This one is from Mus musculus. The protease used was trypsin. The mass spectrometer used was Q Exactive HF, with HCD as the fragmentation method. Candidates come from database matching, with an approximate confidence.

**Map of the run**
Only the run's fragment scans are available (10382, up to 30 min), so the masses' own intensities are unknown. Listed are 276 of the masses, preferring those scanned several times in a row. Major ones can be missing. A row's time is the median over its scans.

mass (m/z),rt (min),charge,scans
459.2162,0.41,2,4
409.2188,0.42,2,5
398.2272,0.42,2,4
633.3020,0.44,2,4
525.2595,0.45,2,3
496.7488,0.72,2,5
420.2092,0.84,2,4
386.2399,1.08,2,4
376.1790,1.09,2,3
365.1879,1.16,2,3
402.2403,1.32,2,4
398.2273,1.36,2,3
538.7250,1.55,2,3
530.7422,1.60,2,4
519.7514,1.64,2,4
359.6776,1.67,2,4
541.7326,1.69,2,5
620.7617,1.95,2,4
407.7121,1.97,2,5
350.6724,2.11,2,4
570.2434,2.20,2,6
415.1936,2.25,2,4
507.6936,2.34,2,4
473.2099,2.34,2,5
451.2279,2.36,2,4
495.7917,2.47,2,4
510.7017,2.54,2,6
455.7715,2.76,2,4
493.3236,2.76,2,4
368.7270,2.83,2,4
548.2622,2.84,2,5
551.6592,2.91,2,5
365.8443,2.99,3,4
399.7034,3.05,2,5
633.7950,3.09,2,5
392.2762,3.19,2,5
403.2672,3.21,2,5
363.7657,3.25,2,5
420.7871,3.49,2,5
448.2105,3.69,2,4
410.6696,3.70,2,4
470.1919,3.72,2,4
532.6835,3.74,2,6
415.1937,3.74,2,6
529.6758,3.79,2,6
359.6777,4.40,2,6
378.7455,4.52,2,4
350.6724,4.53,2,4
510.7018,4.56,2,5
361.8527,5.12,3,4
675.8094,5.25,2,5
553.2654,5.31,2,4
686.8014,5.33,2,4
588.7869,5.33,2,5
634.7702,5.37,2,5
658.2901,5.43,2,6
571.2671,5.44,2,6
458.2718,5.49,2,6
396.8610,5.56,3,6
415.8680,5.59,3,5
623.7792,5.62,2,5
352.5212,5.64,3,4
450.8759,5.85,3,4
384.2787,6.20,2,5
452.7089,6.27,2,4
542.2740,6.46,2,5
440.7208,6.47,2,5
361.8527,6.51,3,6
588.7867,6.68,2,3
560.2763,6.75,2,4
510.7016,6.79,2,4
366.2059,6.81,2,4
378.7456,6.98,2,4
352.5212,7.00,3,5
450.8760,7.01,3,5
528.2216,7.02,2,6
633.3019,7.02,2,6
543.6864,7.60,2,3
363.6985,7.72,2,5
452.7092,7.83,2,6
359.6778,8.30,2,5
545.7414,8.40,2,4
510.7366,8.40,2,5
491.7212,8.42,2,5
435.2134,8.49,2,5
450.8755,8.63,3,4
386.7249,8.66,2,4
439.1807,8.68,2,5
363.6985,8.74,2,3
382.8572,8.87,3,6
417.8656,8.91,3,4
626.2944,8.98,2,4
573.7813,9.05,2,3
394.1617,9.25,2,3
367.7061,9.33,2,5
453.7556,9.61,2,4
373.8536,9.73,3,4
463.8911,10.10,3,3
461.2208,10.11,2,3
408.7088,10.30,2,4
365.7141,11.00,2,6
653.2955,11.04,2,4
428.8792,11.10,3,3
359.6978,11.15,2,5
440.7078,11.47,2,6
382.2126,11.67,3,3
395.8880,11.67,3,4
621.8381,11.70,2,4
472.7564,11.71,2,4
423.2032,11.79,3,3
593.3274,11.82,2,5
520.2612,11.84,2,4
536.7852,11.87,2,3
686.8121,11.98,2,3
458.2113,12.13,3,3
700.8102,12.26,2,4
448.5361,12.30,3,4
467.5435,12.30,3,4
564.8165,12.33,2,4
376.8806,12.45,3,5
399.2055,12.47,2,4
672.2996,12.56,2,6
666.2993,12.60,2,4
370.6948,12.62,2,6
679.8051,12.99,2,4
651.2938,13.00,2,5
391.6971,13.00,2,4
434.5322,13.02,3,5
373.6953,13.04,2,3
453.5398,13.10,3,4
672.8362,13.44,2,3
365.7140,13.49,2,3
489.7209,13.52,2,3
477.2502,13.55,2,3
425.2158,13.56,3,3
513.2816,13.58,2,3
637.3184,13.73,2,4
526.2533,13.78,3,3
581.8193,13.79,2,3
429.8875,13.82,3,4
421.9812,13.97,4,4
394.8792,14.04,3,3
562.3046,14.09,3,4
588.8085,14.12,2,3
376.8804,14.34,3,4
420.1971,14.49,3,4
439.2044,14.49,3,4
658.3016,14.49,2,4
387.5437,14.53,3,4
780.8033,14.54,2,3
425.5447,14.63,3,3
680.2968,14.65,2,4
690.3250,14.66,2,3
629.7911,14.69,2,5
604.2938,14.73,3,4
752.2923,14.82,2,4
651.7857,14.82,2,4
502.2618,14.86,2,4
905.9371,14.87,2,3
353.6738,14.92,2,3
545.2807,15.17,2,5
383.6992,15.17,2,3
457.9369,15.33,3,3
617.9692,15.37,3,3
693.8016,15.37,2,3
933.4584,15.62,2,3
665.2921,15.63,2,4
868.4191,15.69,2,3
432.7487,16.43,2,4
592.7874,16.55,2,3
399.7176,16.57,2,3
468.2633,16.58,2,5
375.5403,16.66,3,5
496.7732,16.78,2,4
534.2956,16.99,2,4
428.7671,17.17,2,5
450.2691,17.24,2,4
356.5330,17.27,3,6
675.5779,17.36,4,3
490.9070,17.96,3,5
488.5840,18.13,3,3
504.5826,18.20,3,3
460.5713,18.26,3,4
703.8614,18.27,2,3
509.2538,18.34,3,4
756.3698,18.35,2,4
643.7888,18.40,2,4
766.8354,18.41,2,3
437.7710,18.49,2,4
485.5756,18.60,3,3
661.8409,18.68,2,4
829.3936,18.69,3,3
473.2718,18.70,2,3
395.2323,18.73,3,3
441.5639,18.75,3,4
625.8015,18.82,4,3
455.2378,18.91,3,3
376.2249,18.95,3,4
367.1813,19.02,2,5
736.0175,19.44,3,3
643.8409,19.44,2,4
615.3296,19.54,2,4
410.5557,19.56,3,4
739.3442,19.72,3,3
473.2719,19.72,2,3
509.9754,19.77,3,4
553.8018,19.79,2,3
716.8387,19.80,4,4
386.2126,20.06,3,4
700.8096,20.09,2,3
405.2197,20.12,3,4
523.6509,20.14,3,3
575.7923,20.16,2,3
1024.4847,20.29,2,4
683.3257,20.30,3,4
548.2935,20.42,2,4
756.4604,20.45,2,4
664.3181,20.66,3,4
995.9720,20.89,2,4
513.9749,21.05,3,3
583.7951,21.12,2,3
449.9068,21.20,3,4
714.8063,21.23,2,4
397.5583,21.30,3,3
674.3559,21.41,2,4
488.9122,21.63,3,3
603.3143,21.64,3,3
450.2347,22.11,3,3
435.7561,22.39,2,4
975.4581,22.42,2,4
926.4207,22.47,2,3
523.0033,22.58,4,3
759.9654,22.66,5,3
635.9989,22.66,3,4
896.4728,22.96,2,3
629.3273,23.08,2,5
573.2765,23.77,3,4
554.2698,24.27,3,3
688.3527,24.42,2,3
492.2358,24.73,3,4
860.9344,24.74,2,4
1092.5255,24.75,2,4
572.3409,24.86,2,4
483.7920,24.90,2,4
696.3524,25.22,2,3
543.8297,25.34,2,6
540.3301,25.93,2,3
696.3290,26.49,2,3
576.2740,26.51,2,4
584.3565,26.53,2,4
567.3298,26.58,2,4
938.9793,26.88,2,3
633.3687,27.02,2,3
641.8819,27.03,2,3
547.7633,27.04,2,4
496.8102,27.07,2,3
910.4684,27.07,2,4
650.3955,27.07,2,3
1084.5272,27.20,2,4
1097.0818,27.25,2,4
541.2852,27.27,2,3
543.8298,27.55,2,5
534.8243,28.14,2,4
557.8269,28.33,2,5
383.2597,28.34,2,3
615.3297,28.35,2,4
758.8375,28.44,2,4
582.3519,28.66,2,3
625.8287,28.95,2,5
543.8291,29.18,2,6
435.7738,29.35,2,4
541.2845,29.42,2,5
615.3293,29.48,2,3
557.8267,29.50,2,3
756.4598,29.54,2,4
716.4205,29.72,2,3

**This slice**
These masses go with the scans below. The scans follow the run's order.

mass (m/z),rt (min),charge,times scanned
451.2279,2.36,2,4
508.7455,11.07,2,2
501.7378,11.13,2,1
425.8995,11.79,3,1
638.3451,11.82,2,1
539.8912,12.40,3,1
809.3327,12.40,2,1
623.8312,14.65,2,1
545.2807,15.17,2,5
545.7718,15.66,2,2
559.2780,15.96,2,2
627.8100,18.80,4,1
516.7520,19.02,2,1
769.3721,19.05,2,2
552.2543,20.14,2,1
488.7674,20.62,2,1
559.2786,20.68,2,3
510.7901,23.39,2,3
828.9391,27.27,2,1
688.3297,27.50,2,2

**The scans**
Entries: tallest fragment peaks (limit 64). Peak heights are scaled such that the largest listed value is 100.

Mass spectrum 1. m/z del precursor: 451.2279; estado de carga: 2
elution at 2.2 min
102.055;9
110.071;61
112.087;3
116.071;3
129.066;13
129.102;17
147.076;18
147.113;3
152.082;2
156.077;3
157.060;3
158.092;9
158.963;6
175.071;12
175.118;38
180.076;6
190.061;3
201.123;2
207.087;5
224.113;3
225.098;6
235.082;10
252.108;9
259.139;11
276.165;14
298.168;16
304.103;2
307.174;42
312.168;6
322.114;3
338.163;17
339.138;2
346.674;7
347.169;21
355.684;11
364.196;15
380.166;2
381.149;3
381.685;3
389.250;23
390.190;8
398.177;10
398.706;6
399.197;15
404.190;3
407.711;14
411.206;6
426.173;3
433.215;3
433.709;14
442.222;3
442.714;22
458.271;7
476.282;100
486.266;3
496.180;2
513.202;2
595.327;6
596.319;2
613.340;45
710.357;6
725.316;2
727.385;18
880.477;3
ID: SSNHSLTR
Chance of being right: 99%
Peak assignments: Imm-H (110.071) | Imm-R-NH3 (112.087) | a(2) (147.076) | b(2)-H2O (157.060) | y(1)-NH3 (158.092) | b(2) (175.071) | y(1) (175.118) | internal-SL (201.123) | internal-HS-H2O (207.087) | internal-NH-CO (224.113) | internal-HS (225.098) | internal-NH (252.108) | y(2)-NH3 (259.139) | y(2) (276.165) | y(5)-H2O++ (298.168) | y(5)++ (307.174) | internal-SNH (339.138) | y(6)-NH3++ (355.684) | y(6)++ (364.196) | y(3) (389.250) | a(4) (398.177) | y(7)-H2O++ (398.706) | y(7)-NH3++ (399.197) | y(7)++ (407.711) | b(4) (426.173) | p-H2O++ (442.222) | p-NH3++ (442.714) | y(4)-H2O (458.271) | y(4) (476.282) | b(5)-NH3 (496.180) | b(5) (513.202) | y(5)-H2O (595.327) | y(5)-NH3 (596.319) | y(5) (613.340) | y(6)-NH3 (710.357) | y(6) (727.385)

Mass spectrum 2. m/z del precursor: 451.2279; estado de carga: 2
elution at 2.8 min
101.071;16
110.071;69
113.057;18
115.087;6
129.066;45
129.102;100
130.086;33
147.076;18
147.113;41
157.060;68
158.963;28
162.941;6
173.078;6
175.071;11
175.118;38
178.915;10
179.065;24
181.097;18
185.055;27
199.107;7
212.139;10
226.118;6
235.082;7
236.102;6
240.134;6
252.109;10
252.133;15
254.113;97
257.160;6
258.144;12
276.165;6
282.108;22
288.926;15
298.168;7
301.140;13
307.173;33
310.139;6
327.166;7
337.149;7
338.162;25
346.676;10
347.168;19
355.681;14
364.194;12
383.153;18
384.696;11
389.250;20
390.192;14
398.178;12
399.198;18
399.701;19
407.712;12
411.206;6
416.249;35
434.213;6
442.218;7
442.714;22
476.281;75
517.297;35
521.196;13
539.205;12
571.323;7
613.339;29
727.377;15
Same precursor as scan 1. Shared peaks include scan 1's y(2), y(3), y(4), y(5), y(5)++, y(6), y(6)++ and y(7)++.
ID: SSNHSLTR
Chance of being right: 99%
Peak assignments: Imm-H (110.071) | a(2) (147.076) | b(2)-H2O (157.060) | b(2) (175.071) | y(1) (175.118) | y(2) (276.165) | y(5)-H2O++ (298.168) | y(5)++ (307.173) | y(6)-NH3++ (355.681) | y(6)++ (364.194) | y(3) (389.250) | y(7)-NH3++ (399.198) | y(7)-NH3++ 13C (399.701) | y(7)++ (407.712) | p-H2O++ (442.218) | p-NH3++ (442.714) | y(4) (476.281) | y(5) (613.339) | y(6) (727.377)

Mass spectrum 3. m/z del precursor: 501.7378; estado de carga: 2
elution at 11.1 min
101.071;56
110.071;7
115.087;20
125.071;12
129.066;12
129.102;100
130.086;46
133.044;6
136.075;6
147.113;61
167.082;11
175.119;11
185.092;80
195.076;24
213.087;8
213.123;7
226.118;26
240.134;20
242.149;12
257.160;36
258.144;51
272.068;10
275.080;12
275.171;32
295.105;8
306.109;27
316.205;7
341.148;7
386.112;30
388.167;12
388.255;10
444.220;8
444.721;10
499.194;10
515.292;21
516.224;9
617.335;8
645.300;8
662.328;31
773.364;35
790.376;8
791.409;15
ID: DPQC[Carbamidomethyl]NLQK
Chance of being right: 99%
Peak assignments: Imm-Q (101.071) | y(1)-H2O (129.102) | y(1)-NH3 (130.086) | Imm-C(cam) (133.044) | y(1) (147.113) | a(2) (185.092) | b(2)-H2O (195.076) | b(2) (213.087) | internal-PQ (226.118) | internal-LQ (242.149) | y(2)-H2O (257.160) | y(2)-NH3 (258.144) | internal-C[Carbamidomethyl]N (275.080) | y(2) (275.171) | b(3) (341.148) | internal-C[Carbamidomethyl]NL (388.167) | y(3) (388.255) | y(7)++ (444.220) | internal-QC[Carbamidomethyl]NL (516.224) | y(5)-NH3 (645.300) | y(5) (662.328) | y(6)-NH3 (773.364)

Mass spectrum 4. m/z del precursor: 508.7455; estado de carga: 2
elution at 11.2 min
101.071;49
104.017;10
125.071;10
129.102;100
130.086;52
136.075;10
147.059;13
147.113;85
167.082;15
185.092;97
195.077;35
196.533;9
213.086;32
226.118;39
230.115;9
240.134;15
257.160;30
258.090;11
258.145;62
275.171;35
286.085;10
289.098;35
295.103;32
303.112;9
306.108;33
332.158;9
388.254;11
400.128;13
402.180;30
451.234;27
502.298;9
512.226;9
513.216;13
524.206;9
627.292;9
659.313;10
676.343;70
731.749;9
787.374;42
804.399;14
Against scan 3, the neutral mass is about 14.02 Da heavier. The peaks in common include that scan's b(2), y(1), y(2) and y(3). Shifted by that mass, divided by the ion's charge: that scan's y(5) to 676.343, y(7)++ to 451.234.
ID: DPQC[Propionamide]NLQK
Chance of being right: 90%
Peak assignments: Imm-Q (101.071) | y(1)-H2O (129.102) | y(1)-NH3 (130.086) | y(1) (147.113) | a(2) (185.092) | b(2)-H2O (195.077) | b(2) (213.086) | internal-PQ (226.118) | y(2)-H2O (257.160) | y(2)-NH3 (258.145) | y(2) (275.171) | internal-C[Propionamide]N (289.098) | internal-QC[Propionamide] (303.112) | y(3) (388.254) | internal-C[Propionamide]NL (402.180) | y(7)++ (451.234) | y(4) (502.298) | internal-PQC[Propionamide]NL (627.292) | y(5)-NH3 (659.313) | y(5) (676.343) | y(6)-NH3 (787.374) | y(6) (804.399)

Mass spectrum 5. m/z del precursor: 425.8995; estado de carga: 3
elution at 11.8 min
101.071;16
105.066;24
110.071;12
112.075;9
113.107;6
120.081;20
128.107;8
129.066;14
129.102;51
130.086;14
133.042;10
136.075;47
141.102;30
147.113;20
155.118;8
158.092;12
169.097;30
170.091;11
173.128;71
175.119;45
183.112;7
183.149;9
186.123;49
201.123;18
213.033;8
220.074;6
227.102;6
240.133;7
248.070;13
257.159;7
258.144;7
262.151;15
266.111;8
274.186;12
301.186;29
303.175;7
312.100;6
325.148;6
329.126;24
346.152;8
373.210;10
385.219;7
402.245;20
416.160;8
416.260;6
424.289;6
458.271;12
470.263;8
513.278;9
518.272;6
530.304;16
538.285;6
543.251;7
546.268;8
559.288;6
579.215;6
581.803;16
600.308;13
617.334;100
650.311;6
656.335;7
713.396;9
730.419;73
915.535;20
ID: LSC[Carbamidomethyl]K[Carbamidomethyl]ISQQVR
Chance of being right: 90%
Peak assignments: Imm-Q (101.071) | Imm-C(cam) (133.042) | y(1)-NH3 (158.092) | a(2) (173.128) | y(1) (175.119) | b(2)-H2O (183.112) | b(2) (201.123) | internal-SC[Carbamidomethyl]-CO (220.074) | internal-SC[Carbamidomethyl] (248.070) | y(2)-NH3 (257.159) | y(2) (274.186) | internal-C[Carbamidomethyl]K[Carbamidomethyl] (346.152) | y(3)-NH3 (385.219) | y(3) (402.245) | y(7)++ (458.271) | y(4)-NH3 (513.278) | a(4) (518.272) | y(4) (530.304) | y(8)++ (538.285) | b(4) (546.268) | y(9)++ (581.803) | y(5)-NH3 (600.308) | y(5) (617.334) | y(6)-NH3 (713.396) | y(6) (730.419) | y(7) (915.535)

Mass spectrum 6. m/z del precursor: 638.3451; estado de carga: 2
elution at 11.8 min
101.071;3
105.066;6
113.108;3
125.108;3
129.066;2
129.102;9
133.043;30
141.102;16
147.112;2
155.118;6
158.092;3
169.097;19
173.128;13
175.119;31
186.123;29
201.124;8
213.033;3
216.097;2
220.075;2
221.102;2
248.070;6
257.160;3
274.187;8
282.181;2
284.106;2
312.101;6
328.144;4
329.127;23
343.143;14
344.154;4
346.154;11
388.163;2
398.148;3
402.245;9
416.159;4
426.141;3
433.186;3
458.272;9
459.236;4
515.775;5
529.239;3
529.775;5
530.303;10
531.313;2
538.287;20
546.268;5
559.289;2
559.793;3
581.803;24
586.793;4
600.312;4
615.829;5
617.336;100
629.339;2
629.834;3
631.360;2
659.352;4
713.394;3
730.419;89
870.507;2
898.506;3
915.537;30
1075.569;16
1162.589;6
The same neutral mass as scan 5, at another charge and at about the same time. The peaks in common include scan 5's y(3), y(4), y(5), y(6), y(7), y(7)++, y(8)++ and y(9)++.
ID: LSC[Carbamidomethyl]K[Carbamidomethyl]ISQQVR
Chance of being right: 90%
Peak assignments: Imm-Q (101.071) | Imm-C(cam) (133.043) | y(1)-NH3 (158.092) | a(2) (173.128) | y(1) (175.119) | b(2) (201.124) | internal-SQ (216.097) | internal-SC[Carbamidomethyl]-CO (220.075) | internal-SC[Carbamidomethyl] (248.070) | y(2)-NH3 (257.160) | y(2) (274.187) | b(3)-H2O (343.143) | internal-SQQ (344.154) | internal-C[Carbamidomethyl]K[Carbamidomethyl] (346.154) | y(3) (402.245) | internal-SC[Carbamidomethyl]K[Carbamidomethyl] (433.186) | y(7)++ (458.272) | internal-C[Carbamidomethyl]K[Carbamidomethyl]I (459.236) | b(4)-NH3 (529.239) | y(8)-NH3++ (529.775) | y(4) (530.303) | y(8)++ (538.287) | b(4) (546.268) | y(9)++ (581.803) | y(5)-NH3 (600.312) | y(5) (617.336) | p-H2O++ (629.339) | p-NH3++ (629.834) | a(5) (631.360) | b(5) (659.352) | y(6)-NH3 (713.394) | y(6) (730.419) | y(7)-NH3 (898.506) | y(7) (915.537) | y(8) (1075.569) | y(9) (1162.589)

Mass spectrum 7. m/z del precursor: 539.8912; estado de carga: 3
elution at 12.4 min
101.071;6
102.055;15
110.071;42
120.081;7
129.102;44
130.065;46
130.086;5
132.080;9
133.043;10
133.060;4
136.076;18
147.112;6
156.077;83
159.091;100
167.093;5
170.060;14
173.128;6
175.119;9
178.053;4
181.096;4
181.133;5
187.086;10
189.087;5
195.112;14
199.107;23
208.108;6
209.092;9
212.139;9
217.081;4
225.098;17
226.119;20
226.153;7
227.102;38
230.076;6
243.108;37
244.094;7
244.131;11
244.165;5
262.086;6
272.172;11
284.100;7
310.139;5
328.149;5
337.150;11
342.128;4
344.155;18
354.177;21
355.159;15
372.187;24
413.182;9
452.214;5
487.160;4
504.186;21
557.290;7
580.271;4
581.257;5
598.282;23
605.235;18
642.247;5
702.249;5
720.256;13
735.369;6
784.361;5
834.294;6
ID: KDQPEWNDTC[Carbamidomethyl]TSH
Chance of being right: 99%
Peak assignments: Imm-Q (101.071) | Imm-E (102.055) | Imm-H (110.071) | Imm-C(cam) (133.043) | y(1) (156.077) | Imm-W (159.091) | internal-TS (189.087) | internal-DT (217.081) | y(2)-H2O (225.098) | b(2)-H2O (226.119) | b(2)-NH3 (227.102) | internal-ND (230.076) | y(2) (243.108) | internal-DQ (244.094) | b(2) (244.131) | internal-TC[Carbamidomethyl] (262.086) | y(3) (344.155) | b(3)-H2O (354.177) | b(3)-NH3 (355.159) | b(3) (372.187) | internal-PEW (413.182) | b(4)-NH3 (452.214) | y(4) (504.186) | b(5)-H2O (580.271) | b(5)-NH3 (581.257) | b(5) (598.282) | y(5) (605.235) | internal-PEWND (642.247) | y(6)-H2O (702.249) | y(6) (720.256) | b(6) (784.361)

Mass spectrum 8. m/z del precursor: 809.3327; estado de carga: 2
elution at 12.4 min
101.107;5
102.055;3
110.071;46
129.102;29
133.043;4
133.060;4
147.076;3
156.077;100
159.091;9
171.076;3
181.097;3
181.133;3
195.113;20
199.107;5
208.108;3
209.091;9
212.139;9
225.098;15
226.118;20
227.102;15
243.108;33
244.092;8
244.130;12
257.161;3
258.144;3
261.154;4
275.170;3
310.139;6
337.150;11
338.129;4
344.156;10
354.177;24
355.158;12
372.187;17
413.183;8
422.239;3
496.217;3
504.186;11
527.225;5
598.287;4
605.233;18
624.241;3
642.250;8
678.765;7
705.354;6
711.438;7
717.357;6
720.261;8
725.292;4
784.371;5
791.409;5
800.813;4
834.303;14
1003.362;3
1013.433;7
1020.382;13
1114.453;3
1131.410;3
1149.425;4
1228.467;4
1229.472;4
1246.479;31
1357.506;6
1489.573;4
Same neutral mass as scan 7, in a different charge state and at about the same time. Recurring here: scan 7's b(3), b(5), y(1), y(2), y(3), y(4), y(5) and y(6).
ID: KDQPEWNDTC[Carbamidomethyl]TSH
Chance of being right: 99%
Peak assignments: a(1) (101.107) | Imm-E (102.055) | Imm-H (110.071) | Imm-C(cam) (133.043) | y(1) (156.077) | Imm-W (159.091) | y(2)-H2O (225.098) | b(2)-H2O (226.118) | b(2)-NH3 (227.102) | y(2) (243.108) | internal-DQ (244.092) | b(2) (244.130) | y(3) (344.156) | b(3)-H2O (354.177) | b(3)-NH3 (355.158) | b(3) (372.187) | internal-PEW (413.183) | y(4) (504.186) | internal-PEWN (527.225) | b(5) (598.287) | y(5) (605.233) | internal-PEWND (642.250) | y(11)-H2O++ (678.765) | y(6) (720.261) | p-NH3++ (800.813) | y(7) (834.303) | y(8)-NH3 (1003.362) | b(8) (1013.433) | y(8) (1020.382) | y(9)-H2O (1131.410) | y(9) (1149.425) | y(10)-H2O (1228.467) | y(10)-H2O 13C (1229.472) | y(10) (1246.479) | y(11)-NH3 (1357.506) | y(12) (1489.573)

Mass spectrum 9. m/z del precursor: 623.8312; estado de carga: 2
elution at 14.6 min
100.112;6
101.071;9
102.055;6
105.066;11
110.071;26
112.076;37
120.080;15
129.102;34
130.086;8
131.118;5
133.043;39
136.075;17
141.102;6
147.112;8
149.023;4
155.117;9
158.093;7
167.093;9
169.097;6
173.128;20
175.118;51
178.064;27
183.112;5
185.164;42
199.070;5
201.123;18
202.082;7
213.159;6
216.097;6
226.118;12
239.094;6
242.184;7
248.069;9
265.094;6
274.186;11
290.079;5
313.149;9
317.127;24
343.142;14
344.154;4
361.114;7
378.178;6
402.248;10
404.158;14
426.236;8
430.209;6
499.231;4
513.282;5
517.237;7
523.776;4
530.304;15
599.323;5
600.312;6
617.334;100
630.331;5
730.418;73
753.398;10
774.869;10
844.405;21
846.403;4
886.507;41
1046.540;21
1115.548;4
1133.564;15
Relative to scan 6, the neutral mass is about 29.03 Da lighter. Recurring here: that scan's b(2), y(1), y(2), y(3), y(4), y(5) and y(6). Shifted by that mass, divided by the ion's charge: scan 6's b(4) to 517.237, b(5) to 630.331, y(7) to 886.507, y(8) to 1046.540, y(8)++ to 523.776.
ID: LSC[Carbamidomethyl]K[Formyl]ISQQVR
Chance of being right: 90%
Peak assignments: Imm-Q (101.071) | Imm-C(cam) (133.043) | y(1)-NH3 (158.093) | a(2) (173.128) | y(1) (175.118) | b(2)-H2O (183.112) | b(2) (201.123) | internal-SQ (216.097) | internal-SC[Carbamidomethyl] (248.069) | y(2) (274.186) | internal-C[Carbamidomethyl]K[Formyl] (317.127) | b(3)-H2O (343.142) | internal-SQQ (344.154) | y(3) (402.248) | internal-SC[Carbamidomethyl]K[Formyl] (404.158) | internal-C[Carbamidomethyl]K[Formyl]I (430.209) | b(4)-H2O (499.231) | y(4)-NH3 (513.282) | b(4) (517.237) | y(8)++ (523.776) | y(4) (530.304) | y(5)-H2O (599.323) | y(5)-NH3 (600.312) | y(5) (617.334) | b(5) (630.331) | y(6) (730.418) | y(7) (886.507) | y(8) (1046.540) | y(9)-H2O (1115.548) | y(9) (1133.564)

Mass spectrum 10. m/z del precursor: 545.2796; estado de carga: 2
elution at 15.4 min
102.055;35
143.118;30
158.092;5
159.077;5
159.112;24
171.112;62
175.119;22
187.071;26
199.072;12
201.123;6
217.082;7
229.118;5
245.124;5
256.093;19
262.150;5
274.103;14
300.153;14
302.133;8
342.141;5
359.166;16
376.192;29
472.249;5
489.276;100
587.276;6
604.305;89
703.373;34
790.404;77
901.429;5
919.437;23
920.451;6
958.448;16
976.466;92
ID: LGESVDLNSR
Chance of being right: 99%
Peak assignments: Imm-E (102.055) | a(2) (143.118) | y(1)-NH3 (158.092) | internal-GE-CO (159.077) | b(2) (171.112) | y(1) (175.119) | internal-GE (187.071) | internal-ES-H2O (199.072) | internal-DL-CO (201.123) | internal-ES (217.082) | internal-DL (229.118) | y(2)-NH3 (245.124) | internal-GES-H2O (256.093) | y(2) (262.150) | internal-GES (274.103) | b(3) (300.153) | internal-SVD (302.133) | y(3)-NH3 (359.166) | y(3) (376.192) | y(4)-NH3 (472.249) | y(4) (489.276) | y(5)-NH3 (587.276) | y(5) (604.305) | y(6) (703.373) | y(7) (790.404) | y(8)-H2O (901.429) | y(8) (919.437) | y(9)-H2O (958.448) | y(9) (976.466)

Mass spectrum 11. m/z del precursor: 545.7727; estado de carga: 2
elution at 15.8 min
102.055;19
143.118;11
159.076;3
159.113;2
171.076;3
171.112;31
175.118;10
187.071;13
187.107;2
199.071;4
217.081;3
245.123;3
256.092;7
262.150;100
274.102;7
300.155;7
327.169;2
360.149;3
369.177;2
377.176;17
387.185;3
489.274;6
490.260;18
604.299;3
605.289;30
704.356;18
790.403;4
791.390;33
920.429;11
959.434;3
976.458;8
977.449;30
Compared with scan 10, the neutral mass is about 0.99 Da heavier. The peaks in common include that scan's b(2), b(3), y(1) and y(2). Shifted by that mass: scan 10's y(3) to 377.176, y(4) to 490.260, y(5) to 605.289, y(6) to 704.356, y(7) to 791.390.
ID: LGESVDLN[Deamidated]SR
Chance of being right: 99%
Peak assignments: Imm-E (102.055) | a(2) (143.118) | internal-GE-CO (159.076) | internal-SV-CO (159.113) | b(2) (171.112) | y(1) (175.118) | internal-GE (187.071) | internal-SV (187.107) | internal-ES-H2O (199.071) | internal-ES (217.081) | y(2)-NH3 (245.123) | internal-GES-H2O (256.092) | y(2) (262.150) | internal-GES (274.102) | b(3) (300.155) | y(3)-NH3 (360.149) | b(4)-H2O (369.177) | y(3) (377.176) | b(4) (387.185) | y(4) (490.260) | y(5) (605.289) | y(6) (704.356) | y(7) (791.390) | y(8) (920.429) | y(9)-H2O (959.434) | y(9) (977.449)

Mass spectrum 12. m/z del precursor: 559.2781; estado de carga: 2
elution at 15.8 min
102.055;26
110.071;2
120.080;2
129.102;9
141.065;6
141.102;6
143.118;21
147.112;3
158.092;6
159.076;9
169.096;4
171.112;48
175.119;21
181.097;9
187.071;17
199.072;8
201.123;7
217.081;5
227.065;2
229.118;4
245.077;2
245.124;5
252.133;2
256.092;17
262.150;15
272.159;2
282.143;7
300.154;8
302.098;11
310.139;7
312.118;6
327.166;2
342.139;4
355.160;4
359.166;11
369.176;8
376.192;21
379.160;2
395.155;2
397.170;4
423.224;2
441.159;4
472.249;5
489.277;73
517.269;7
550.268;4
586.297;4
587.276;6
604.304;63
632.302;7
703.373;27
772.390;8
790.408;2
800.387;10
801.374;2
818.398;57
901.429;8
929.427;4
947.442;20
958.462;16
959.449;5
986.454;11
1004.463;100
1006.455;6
Relative to scan 10, this peptide measures about 28.00 Da heavier. The peaks in common include scan 10's b(2), b(3), y(1), y(2), y(3), y(4), y(5) and y(6). Shifted by that mass: that scan's y(7) to 818.398, y(8) to 947.442, y(9) to 1004.463.
ID: LGES[Formyl]VDLNSR
Chance of being right: 90%
Peak assignments: Imm-E (102.055) | a(2) (143.118) | y(1)-NH3 (158.092) | internal-GE-CO (159.076) | b(2) (171.112) | y(1) (175.119) | internal-GE (187.071) | internal-DL-CO (201.123) | internal-ES[Formyl]-CO (217.081) | internal-ES[Formyl]-H2O (227.065) | internal-DL (229.118) | internal-ES[Formyl] (245.077) | y(2)-NH3 (245.124) | y(2) (262.150) | a(3) (272.159) | b(3)-H2O (282.143) | b(3) (300.154) | internal-GES[Formyl] (302.098) | y(3)-NH3 (359.166) | y(3) (376.192) | b(4)-H2O (397.170) | y(4)-NH3 (472.249) | y(4) (489.277) | p-H2O++ (550.268) | y(5)-H2O (586.297) | y(5)-NH3 (587.276) | y(5) (604.304) | y(6) (703.373) | y(7)-H2O (800.387) | y(7)-NH3 (801.374) | y(7) (818.398) | y(8)-H2O (929.427) | y(8) (947.442) | y(9)-H2O (986.454) | y(9) (1004.463)

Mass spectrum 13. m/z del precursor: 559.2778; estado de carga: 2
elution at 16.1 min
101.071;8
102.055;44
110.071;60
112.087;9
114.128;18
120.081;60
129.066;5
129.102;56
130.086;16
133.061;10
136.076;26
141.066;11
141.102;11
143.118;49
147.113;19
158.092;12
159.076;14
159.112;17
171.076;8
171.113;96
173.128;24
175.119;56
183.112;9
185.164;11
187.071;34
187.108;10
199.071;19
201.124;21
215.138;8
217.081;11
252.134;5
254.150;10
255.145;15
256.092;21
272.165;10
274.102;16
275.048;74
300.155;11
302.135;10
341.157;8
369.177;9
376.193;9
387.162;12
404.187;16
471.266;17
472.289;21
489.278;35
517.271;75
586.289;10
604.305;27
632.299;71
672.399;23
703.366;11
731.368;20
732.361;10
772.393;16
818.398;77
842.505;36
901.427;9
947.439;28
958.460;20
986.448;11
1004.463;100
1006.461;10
The same precursor as scan 12 and at about the same time. A modification may sit on another residue here, which would move the fragments between the two sites. Shared peaks include scan 12's b(2), b(3), y(1), y(7), y(8) and y(9).
ID: LGESVDLNS[Formyl]R
Chance of being right: 85%
Peak assignments: Imm-E (102.055) | Imm-R-NH3 (112.087) | a(2) (143.118) | y(1)-NH3 (158.092) | internal-GE-CO (159.076) | internal-SV-CO (159.112) | b(2) (171.113) | y(1) (175.119) | internal-GE (187.071) | internal-SV (187.108) | internal-ES-H2O (199.071) | internal-ES (217.081) | internal-GES-H2O (256.092) | internal-GES (274.102) | b(3) (300.155) | internal-SVD (302.135) | b(4)-H2O (369.177) | y(3)-NH3 (387.162) | y(3) (404.187) | y(4) (517.271) | y(5) (632.299) | y(6) (731.368) | y(7) (818.398) | y(8) (947.439) | y(9)-H2O (986.448) | y(9) (1004.463)

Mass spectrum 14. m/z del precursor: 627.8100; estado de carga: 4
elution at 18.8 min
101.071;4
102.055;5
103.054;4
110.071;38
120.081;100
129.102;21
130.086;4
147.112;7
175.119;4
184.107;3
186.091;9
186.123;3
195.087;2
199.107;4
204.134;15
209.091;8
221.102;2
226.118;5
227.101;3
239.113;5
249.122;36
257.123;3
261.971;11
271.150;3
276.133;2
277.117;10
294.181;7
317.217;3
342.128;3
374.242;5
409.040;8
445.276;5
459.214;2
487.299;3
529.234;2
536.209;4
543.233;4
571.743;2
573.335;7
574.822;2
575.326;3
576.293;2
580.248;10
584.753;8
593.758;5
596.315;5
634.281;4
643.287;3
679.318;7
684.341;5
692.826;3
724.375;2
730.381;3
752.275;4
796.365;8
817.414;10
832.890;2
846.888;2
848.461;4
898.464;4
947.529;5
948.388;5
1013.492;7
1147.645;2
ID: FEPEDGHSEPVHTVVFQGAAGIGK
Chance of being right: 90%
Peak assignments: Imm-Q (101.071) | Imm-E (102.055) | Imm-H (110.071) | Imm-F (120.081) | y(1)-H2O (129.102) | y(1)-NH3 (130.086) | y(1) (147.112) | y(2)-H2O (186.123) | internal-GH (195.087) | internal-EP-CO (199.107) | y(2) (204.134) | internal-EP-H2O (209.091) | internal-HT-H2O (221.102) | internal-EP (227.101) | internal-HT (239.113) | a(2) (249.122) | internal-QGA (257.123) | internal-FQ (276.133) | b(2) (277.117) | y(3) (317.217) | internal-PED (342.128) | y(4) (374.242) | y(5) (445.276) | internal-PEDGH (536.209) | y(7) (573.335) | y(9) (848.461) | y(10) (947.529) | y(12) (1147.645)

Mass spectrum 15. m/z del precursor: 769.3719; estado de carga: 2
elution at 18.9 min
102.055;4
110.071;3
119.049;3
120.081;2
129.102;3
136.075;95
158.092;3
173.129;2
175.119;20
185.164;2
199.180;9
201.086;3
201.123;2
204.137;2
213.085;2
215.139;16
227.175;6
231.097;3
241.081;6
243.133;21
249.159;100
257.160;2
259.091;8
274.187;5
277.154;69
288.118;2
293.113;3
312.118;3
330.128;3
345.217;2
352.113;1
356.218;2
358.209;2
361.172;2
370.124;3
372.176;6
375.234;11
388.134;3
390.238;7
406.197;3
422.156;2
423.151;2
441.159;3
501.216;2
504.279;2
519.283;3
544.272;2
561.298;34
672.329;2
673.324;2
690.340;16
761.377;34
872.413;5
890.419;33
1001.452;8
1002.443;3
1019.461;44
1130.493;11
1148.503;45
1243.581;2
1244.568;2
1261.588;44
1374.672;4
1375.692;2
ID: YLLEEEAEGETVR
Chance of being right: 99%
Peak assignments: Imm-E (102.055) | Imm-Y (136.075) | y(1)-NH3 (158.092) | internal-TV-CO (173.129) | y(1) (175.119) | internal-LL-CO (199.180) | internal-EA (201.086) | internal-TV (201.123) | internal-ET-H2O (213.085) | internal-LE-CO (215.139) | internal-LL (227.175) | internal-ET (231.097) | internal-EE-H2O (241.081) | internal-LE (243.133) | a(2) (249.159) | y(2)-NH3 (257.160) | internal-EE (259.091) | y(2) (274.187) | b(2) (277.154) | internal-GET (288.118) | internal-EEA-H2O (312.118) | internal-EEA (330.128) | internal-LLE (356.218) | y(3)-NH3 (358.209) | internal-EEE-H2O (370.124) | internal-LEE (372.176) | y(3) (375.234) | internal-EEE (388.134) | b(3) (390.238) | internal-LEEE (501.216) | y(4) (504.279) | b(4) (519.283) | y(5)-NH3 (544.272) | y(5) (561.298) | y(6)-H2O (672.329) | y(6) (690.340) | y(7) (761.377) | y(8)-H2O (872.413) | y(8) (890.419) | y(9)-H2O (1001.452) | y(9)-NH3 (1002.443) | y(9) (1019.461) | y(10)-H2O (1130.493) | y(10) (1148.503) | y(11)-H2O (1243.581) | y(11)-NH3 (1244.568) | y(11) (1261.588) | y(12) (1374.672)

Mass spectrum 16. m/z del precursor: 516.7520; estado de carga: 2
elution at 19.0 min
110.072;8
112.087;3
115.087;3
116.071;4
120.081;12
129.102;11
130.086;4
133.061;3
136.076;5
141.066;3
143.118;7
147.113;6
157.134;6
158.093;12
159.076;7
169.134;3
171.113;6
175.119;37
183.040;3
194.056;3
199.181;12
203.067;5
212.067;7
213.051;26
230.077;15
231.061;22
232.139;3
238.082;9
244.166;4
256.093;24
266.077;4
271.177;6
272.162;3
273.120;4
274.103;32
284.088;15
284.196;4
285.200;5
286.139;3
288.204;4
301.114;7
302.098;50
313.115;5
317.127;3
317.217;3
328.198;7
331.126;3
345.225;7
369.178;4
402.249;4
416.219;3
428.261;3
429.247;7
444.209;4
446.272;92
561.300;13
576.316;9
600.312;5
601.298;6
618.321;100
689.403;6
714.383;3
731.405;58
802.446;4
ID: DDALGEERK
Chance of being right: 99%
Peak assignments: Imm-R-NH3 (112.087) | y(1)-H2O (129.102) | y(1)-NH3 (130.086) | internal-LG-CO (143.118) | y(1) (147.113) | internal-LG (171.113) | a(2) (203.067) | b(2)-H2O (213.051) | b(2) (231.061) | a(3) (274.103) | b(3)-H2O (284.088) | b(3) (302.098) | y(4) (561.300) | y(5)-H2O (600.312) | y(5)-NH3 (601.298) | y(5) (618.321) | y(6)-NH3 (714.383) | y(6) (731.405) | y(7) (802.446)

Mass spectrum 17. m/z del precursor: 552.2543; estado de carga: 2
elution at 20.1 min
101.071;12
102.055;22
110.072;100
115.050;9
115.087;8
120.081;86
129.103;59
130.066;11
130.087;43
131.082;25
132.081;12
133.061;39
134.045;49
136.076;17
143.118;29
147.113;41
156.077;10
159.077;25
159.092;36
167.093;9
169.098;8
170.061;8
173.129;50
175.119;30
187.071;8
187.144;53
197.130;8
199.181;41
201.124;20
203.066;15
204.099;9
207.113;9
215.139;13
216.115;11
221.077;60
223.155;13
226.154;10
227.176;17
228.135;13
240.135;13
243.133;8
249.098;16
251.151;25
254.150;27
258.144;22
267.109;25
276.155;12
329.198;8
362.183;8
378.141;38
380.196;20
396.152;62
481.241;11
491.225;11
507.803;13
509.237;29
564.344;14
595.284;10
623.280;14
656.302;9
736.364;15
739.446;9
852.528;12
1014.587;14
ID: GGIEEHLFSD
Chance of being right: 80%
Peak assignments: Imm-E (102.055) | Imm-H (110.072) | b(2) (115.050) | Imm-F (120.081) | y(1) (134.045) | y(2)-H2O (203.066) | y(2) (221.077) | b(3) (228.135) | internal-EHL-H2O (362.183) | internal-EEH-H2O (378.141) | internal-EHL (380.196) | internal-EEH (396.152) | internal-IEEH (509.237) | a(6) (595.284) | b(6) (623.280) | b(7) (736.364)

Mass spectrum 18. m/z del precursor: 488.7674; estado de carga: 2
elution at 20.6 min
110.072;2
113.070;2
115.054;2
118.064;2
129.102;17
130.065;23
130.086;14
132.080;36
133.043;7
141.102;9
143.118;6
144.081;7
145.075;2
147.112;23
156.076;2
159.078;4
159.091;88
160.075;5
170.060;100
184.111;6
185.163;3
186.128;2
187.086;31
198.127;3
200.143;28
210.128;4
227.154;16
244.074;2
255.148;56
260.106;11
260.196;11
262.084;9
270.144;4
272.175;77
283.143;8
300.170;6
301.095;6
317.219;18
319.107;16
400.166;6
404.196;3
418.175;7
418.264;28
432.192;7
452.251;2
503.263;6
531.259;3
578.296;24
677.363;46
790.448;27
ID: WIVC[Carbamidomethyl]TGLK
Chance of being right: 99%
Peak assignments: y(1)-H2O (129.102) | y(1)-NH3 (130.086) | Imm-C(cam) (133.043) | y(1) (147.112) | internal-TG (159.078) | Imm-W (159.091) | internal-C[Carbamidomethyl]T-H2O (244.074) | internal-VC[Carbamidomethyl] (260.106) | y(2) (260.196) | internal-C[Carbamidomethyl]T (262.084) | a(2) (272.175) | b(2) (300.170) | internal-C[Carbamidomethyl]TG-H2O (301.095) | y(3) (317.219) | internal-C[Carbamidomethyl]TG (319.107) | internal-VC[Carbamidomethyl]TG (418.175) | y(4) (418.264) | internal-C[Carbamidomethyl]TGL (432.192) | y(5) (578.296) | y(6) (677.363) | y(7) (790.448)

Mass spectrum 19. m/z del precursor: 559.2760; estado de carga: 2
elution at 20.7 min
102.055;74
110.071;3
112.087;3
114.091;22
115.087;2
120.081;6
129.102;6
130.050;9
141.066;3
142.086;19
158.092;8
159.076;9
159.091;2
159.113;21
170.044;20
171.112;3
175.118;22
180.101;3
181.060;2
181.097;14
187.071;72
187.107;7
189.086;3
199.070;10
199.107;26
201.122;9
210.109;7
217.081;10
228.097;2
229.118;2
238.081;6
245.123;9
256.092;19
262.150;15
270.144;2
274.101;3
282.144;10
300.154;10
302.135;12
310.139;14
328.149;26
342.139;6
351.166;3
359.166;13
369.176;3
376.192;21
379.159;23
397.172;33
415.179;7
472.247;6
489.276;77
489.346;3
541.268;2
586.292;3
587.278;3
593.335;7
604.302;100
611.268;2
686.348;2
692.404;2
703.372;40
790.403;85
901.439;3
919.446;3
Same precursor as scan 12, but 5 min later. A modification may sit on another residue here, which would move the fragments between the two sites. Recurring here: scan 12's y(1), y(2), y(3), y(4), y(5) and y(6).
ID: [Formyl]-LGESVDLNSR
Chance of being right: 90%
Peak assignments: Imm-E (102.055) | Imm-R-NH3 (112.087) | a(1) (114.091) | b(1) (142.086) | y(1)-NH3 (158.092) | internal-GE-CO (159.076) | internal-SV-CO (159.113) | a(2) (171.112) | y(1) (175.118) | b(2)-H2O (181.097) | internal-GE (187.071) | internal-SV (187.107) | internal-ES-CO (189.086) | internal-ES-H2O (199.070) | b(2) (199.107) | internal-DL-CO (201.122) | internal-ES (217.081) | internal-DL (229.118) | y(2)-NH3 (245.123) | internal-GES-H2O (256.092) | y(2) (262.150) | internal-GES (274.101) | a(3) (300.154) | internal-SVD (302.135) | b(3)-H2O (310.139) | b(3) (328.149) | y(3)-NH3 (359.166) | y(3) (376.192) | b(4)-H2O (397.172) | b(4) (415.179) | y(4)-NH3 (472.247) | y(4) (489.276) | y(5)-H2O (586.292) | y(5)-NH3 (587.278) | y(5) (604.302) | b(6)-H2O (611.268) | y(6)-NH3 (686.348) | y(6) (703.372) | y(7) (790.403) | y(8)-H2O (901.439) | y(8) (919.446)

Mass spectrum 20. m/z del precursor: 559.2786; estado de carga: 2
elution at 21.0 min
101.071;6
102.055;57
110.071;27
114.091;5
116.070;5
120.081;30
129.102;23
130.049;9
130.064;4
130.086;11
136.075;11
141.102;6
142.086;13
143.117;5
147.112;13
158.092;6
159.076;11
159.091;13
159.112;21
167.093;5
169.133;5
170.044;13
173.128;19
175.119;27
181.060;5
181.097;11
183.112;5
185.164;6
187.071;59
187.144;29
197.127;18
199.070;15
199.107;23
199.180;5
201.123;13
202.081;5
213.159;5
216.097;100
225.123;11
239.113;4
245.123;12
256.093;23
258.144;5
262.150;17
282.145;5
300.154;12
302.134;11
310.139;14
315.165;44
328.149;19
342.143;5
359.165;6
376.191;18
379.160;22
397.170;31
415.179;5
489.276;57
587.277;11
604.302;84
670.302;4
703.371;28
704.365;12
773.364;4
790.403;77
Same precursor as scan 12, but 5 min later. A modification may sit on another residue here, which would move the fragments between the two sites. The peaks in common include scan 12's y(1), y(2), y(3), y(4), y(5) and y(6).
ID: [Formyl]-LGESVDLNSR
Chance of being right: 90%
Peak assignments: Imm-E (102.055) | a(1) (114.091) | b(1) (142.086) | y(1)-NH3 (158.092) | internal-GE-CO (159.076) | y(1) (175.119) | b(2)-H2O (181.097) | internal-GE (187.071) | b(2) (199.107) | internal-NS (202.081) | y(2)-NH3 (245.123) | y(2) (262.150) | a(3) (300.154) | internal-SVD (302.134) | b(3)-H2O (310.139) | internal-LNS (315.165) | b(3) (328.149) | y(3)-NH3 (359.165) | y(3) (376.191) | b(4)-H2O (397.170) | b(4) (415.179) | y(4) (489.276) | y(5)-NH3 (587.277) | y(5) (604.302) | y(6) (703.371) | y(7) (790.403)

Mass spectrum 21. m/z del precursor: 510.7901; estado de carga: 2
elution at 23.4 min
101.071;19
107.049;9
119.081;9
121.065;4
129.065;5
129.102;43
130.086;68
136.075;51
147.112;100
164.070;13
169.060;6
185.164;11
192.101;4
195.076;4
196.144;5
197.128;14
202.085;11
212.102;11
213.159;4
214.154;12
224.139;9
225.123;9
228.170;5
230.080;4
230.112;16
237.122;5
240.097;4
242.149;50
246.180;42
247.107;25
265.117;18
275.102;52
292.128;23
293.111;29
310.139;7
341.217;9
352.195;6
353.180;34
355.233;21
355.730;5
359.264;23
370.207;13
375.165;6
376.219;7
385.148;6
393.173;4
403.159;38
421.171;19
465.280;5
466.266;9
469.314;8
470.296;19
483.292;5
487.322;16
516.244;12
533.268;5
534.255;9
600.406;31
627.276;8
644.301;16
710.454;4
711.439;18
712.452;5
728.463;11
ID: [Formyl]-YTQLQLVK
Chance of being right: 85%
Other possibilities: YT[Formyl]QLQLVK (prob. 5%)
Peak assignments, assuming the first: Imm-Q (101.071) | y(1)-H2O (129.102) | y(1)-NH3 (130.086) | Imm-Y (136.075) | y(1) (147.112) | a(1) (164.070) | internal-LV-CO (185.164) | internal-TQ-H2O (212.102) | internal-LV (213.159) | internal-QL-CO (214.154) | y(2)-H2O (228.170) | internal-TQ (230.112) | internal-QL (242.149) | y(2) (246.180) | a(2) (265.117) | b(2)-H2O (275.102) | b(2) (293.111) | internal-QLV (341.217) | internal-LQL (355.233) | y(3) (359.264) | internal-QLQ (370.207) | a(3) (393.173) | b(3)-H2O (403.159) | b(3) (421.171) | y(4)-H2O (469.314) | y(4)-NH3 (470.296) | internal-QLQL (483.292) | y(4) (487.322) | b(4)-H2O (516.244) | b(4) (534.255) | y(5) (600.406) | b(5)-H2O (644.301) | y(6)-NH3 (711.439) | y(6) (728.463)

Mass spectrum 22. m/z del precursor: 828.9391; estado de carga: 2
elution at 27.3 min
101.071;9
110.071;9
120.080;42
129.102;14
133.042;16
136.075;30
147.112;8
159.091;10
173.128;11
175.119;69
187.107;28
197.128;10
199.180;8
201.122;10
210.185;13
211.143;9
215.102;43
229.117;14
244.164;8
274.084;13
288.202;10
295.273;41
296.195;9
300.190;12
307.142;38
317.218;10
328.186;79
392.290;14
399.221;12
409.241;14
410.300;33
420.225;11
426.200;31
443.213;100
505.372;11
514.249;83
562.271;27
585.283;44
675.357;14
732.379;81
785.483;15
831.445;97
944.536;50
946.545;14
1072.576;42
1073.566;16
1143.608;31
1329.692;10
ID: [Formyl]-SVLDAAQIVGLNC[Carbamidomethyl]LR
Chance of being right: 90%
Peak assignments: Imm-Q (101.071) | Imm-C(cam) (133.042) | y(1) (175.119) | a(2) (187.107) | internal-LD-CO (201.122) | b(2) (215.102) | internal-LD (229.117) | y(2) (288.202) | a(3) (300.190) | b(3) (328.186) | internal-VLDA (399.221) | b(4) (443.213) | b(5) (514.249) | y(4) (562.271) | b(6) (585.283) | y(5) (675.357) | y(6) (732.379) | y(7) (831.445) | y(8) (944.536) | y(9) (1072.576) | y(12) (1329.692)

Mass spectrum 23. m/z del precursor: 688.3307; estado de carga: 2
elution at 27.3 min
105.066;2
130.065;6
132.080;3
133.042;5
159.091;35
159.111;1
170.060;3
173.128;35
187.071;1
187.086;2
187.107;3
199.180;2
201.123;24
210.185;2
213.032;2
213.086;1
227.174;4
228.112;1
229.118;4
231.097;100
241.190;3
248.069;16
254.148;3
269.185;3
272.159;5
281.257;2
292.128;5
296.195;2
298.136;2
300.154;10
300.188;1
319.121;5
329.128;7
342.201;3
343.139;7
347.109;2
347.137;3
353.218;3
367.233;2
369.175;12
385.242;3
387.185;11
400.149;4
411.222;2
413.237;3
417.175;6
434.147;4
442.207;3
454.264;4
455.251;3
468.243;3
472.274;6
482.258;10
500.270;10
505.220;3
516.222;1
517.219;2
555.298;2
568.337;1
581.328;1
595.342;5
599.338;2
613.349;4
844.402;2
ID: SLADLIVSC[Carbamidomethyl]WPD
Chance of being right: 99%
Peak assignments: Imm-C(cam) (133.042) | Imm-W (159.091) | internal-VS-CO (159.111) | a(2) (173.128) | internal-AD (187.071) | internal-VS (187.107) | internal-LI-CO (199.180) | b(2) (201.123) | y(2)-H2O (213.086) | internal-LI (227.174) | internal-DL (229.118) | y(2) (231.097) | internal-SC[Carbamidomethyl] (248.069) | b(3)-H2O (254.148) | b(3) (272.159) | internal-LAD (300.154) | internal-IVS (300.188) | internal-VSC[Carbamidomethyl]-H2O (329.128) | internal-DLI (342.201) | internal-VSC[Carbamidomethyl] (347.137) | b(4)-H2O (369.175) | b(4) (387.185) | internal-LADL (413.237) | y(3) (417.175) | internal-SC[Carbamidomethyl]W (434.147) | a(5) (472.274) | b(5)-H2O (482.258) | b(5) (500.270) | b(6)-H2O (595.342) | b(6) (613.349)

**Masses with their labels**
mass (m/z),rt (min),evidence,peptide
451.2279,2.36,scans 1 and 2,SSNHSLTR
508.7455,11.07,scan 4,DPQC[Propionamide]NLQK
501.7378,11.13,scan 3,DPQC[Carbamidomethyl]NLQK
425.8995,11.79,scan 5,LSC[Carbamidomethyl]K[Carbamidomethyl]ISQQVR
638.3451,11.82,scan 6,LSC[Carbamidomethyl]K[Carbamidomethyl]ISQQVR
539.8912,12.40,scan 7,KDQPEWNDTC[Carbamidomethyl]TSH
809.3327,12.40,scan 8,KDQPEWNDTC[Carbamidomethyl]TSH
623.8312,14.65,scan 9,LSC[Carbamidomethyl]K[Formyl]ISQQVR
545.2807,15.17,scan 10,LGESVDLNSR
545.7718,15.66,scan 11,LGESVDLN[Deamidated]SR
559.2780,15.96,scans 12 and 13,LGES[Formyl]VDLNSR
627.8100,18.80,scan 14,FEPEDGHSEPVHTVVFQGAAGIGK
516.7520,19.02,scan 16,DDALGEERK
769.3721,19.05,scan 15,YLLEEEAEGETVR
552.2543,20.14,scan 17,GGIEEHLFSD (uncertain)
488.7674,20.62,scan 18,WIVC[Carbamidomethyl]TGLK
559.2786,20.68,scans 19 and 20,[Formyl]-LGESVDLNSR
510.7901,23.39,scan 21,[Formyl]-YTQLQLVK (site uncertain)
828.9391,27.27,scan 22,[Formyl]-SVLDAAQIVGLNC[Carbamidomethyl]LR
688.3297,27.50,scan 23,SLADLIVSC[Carbamidomethyl]WPD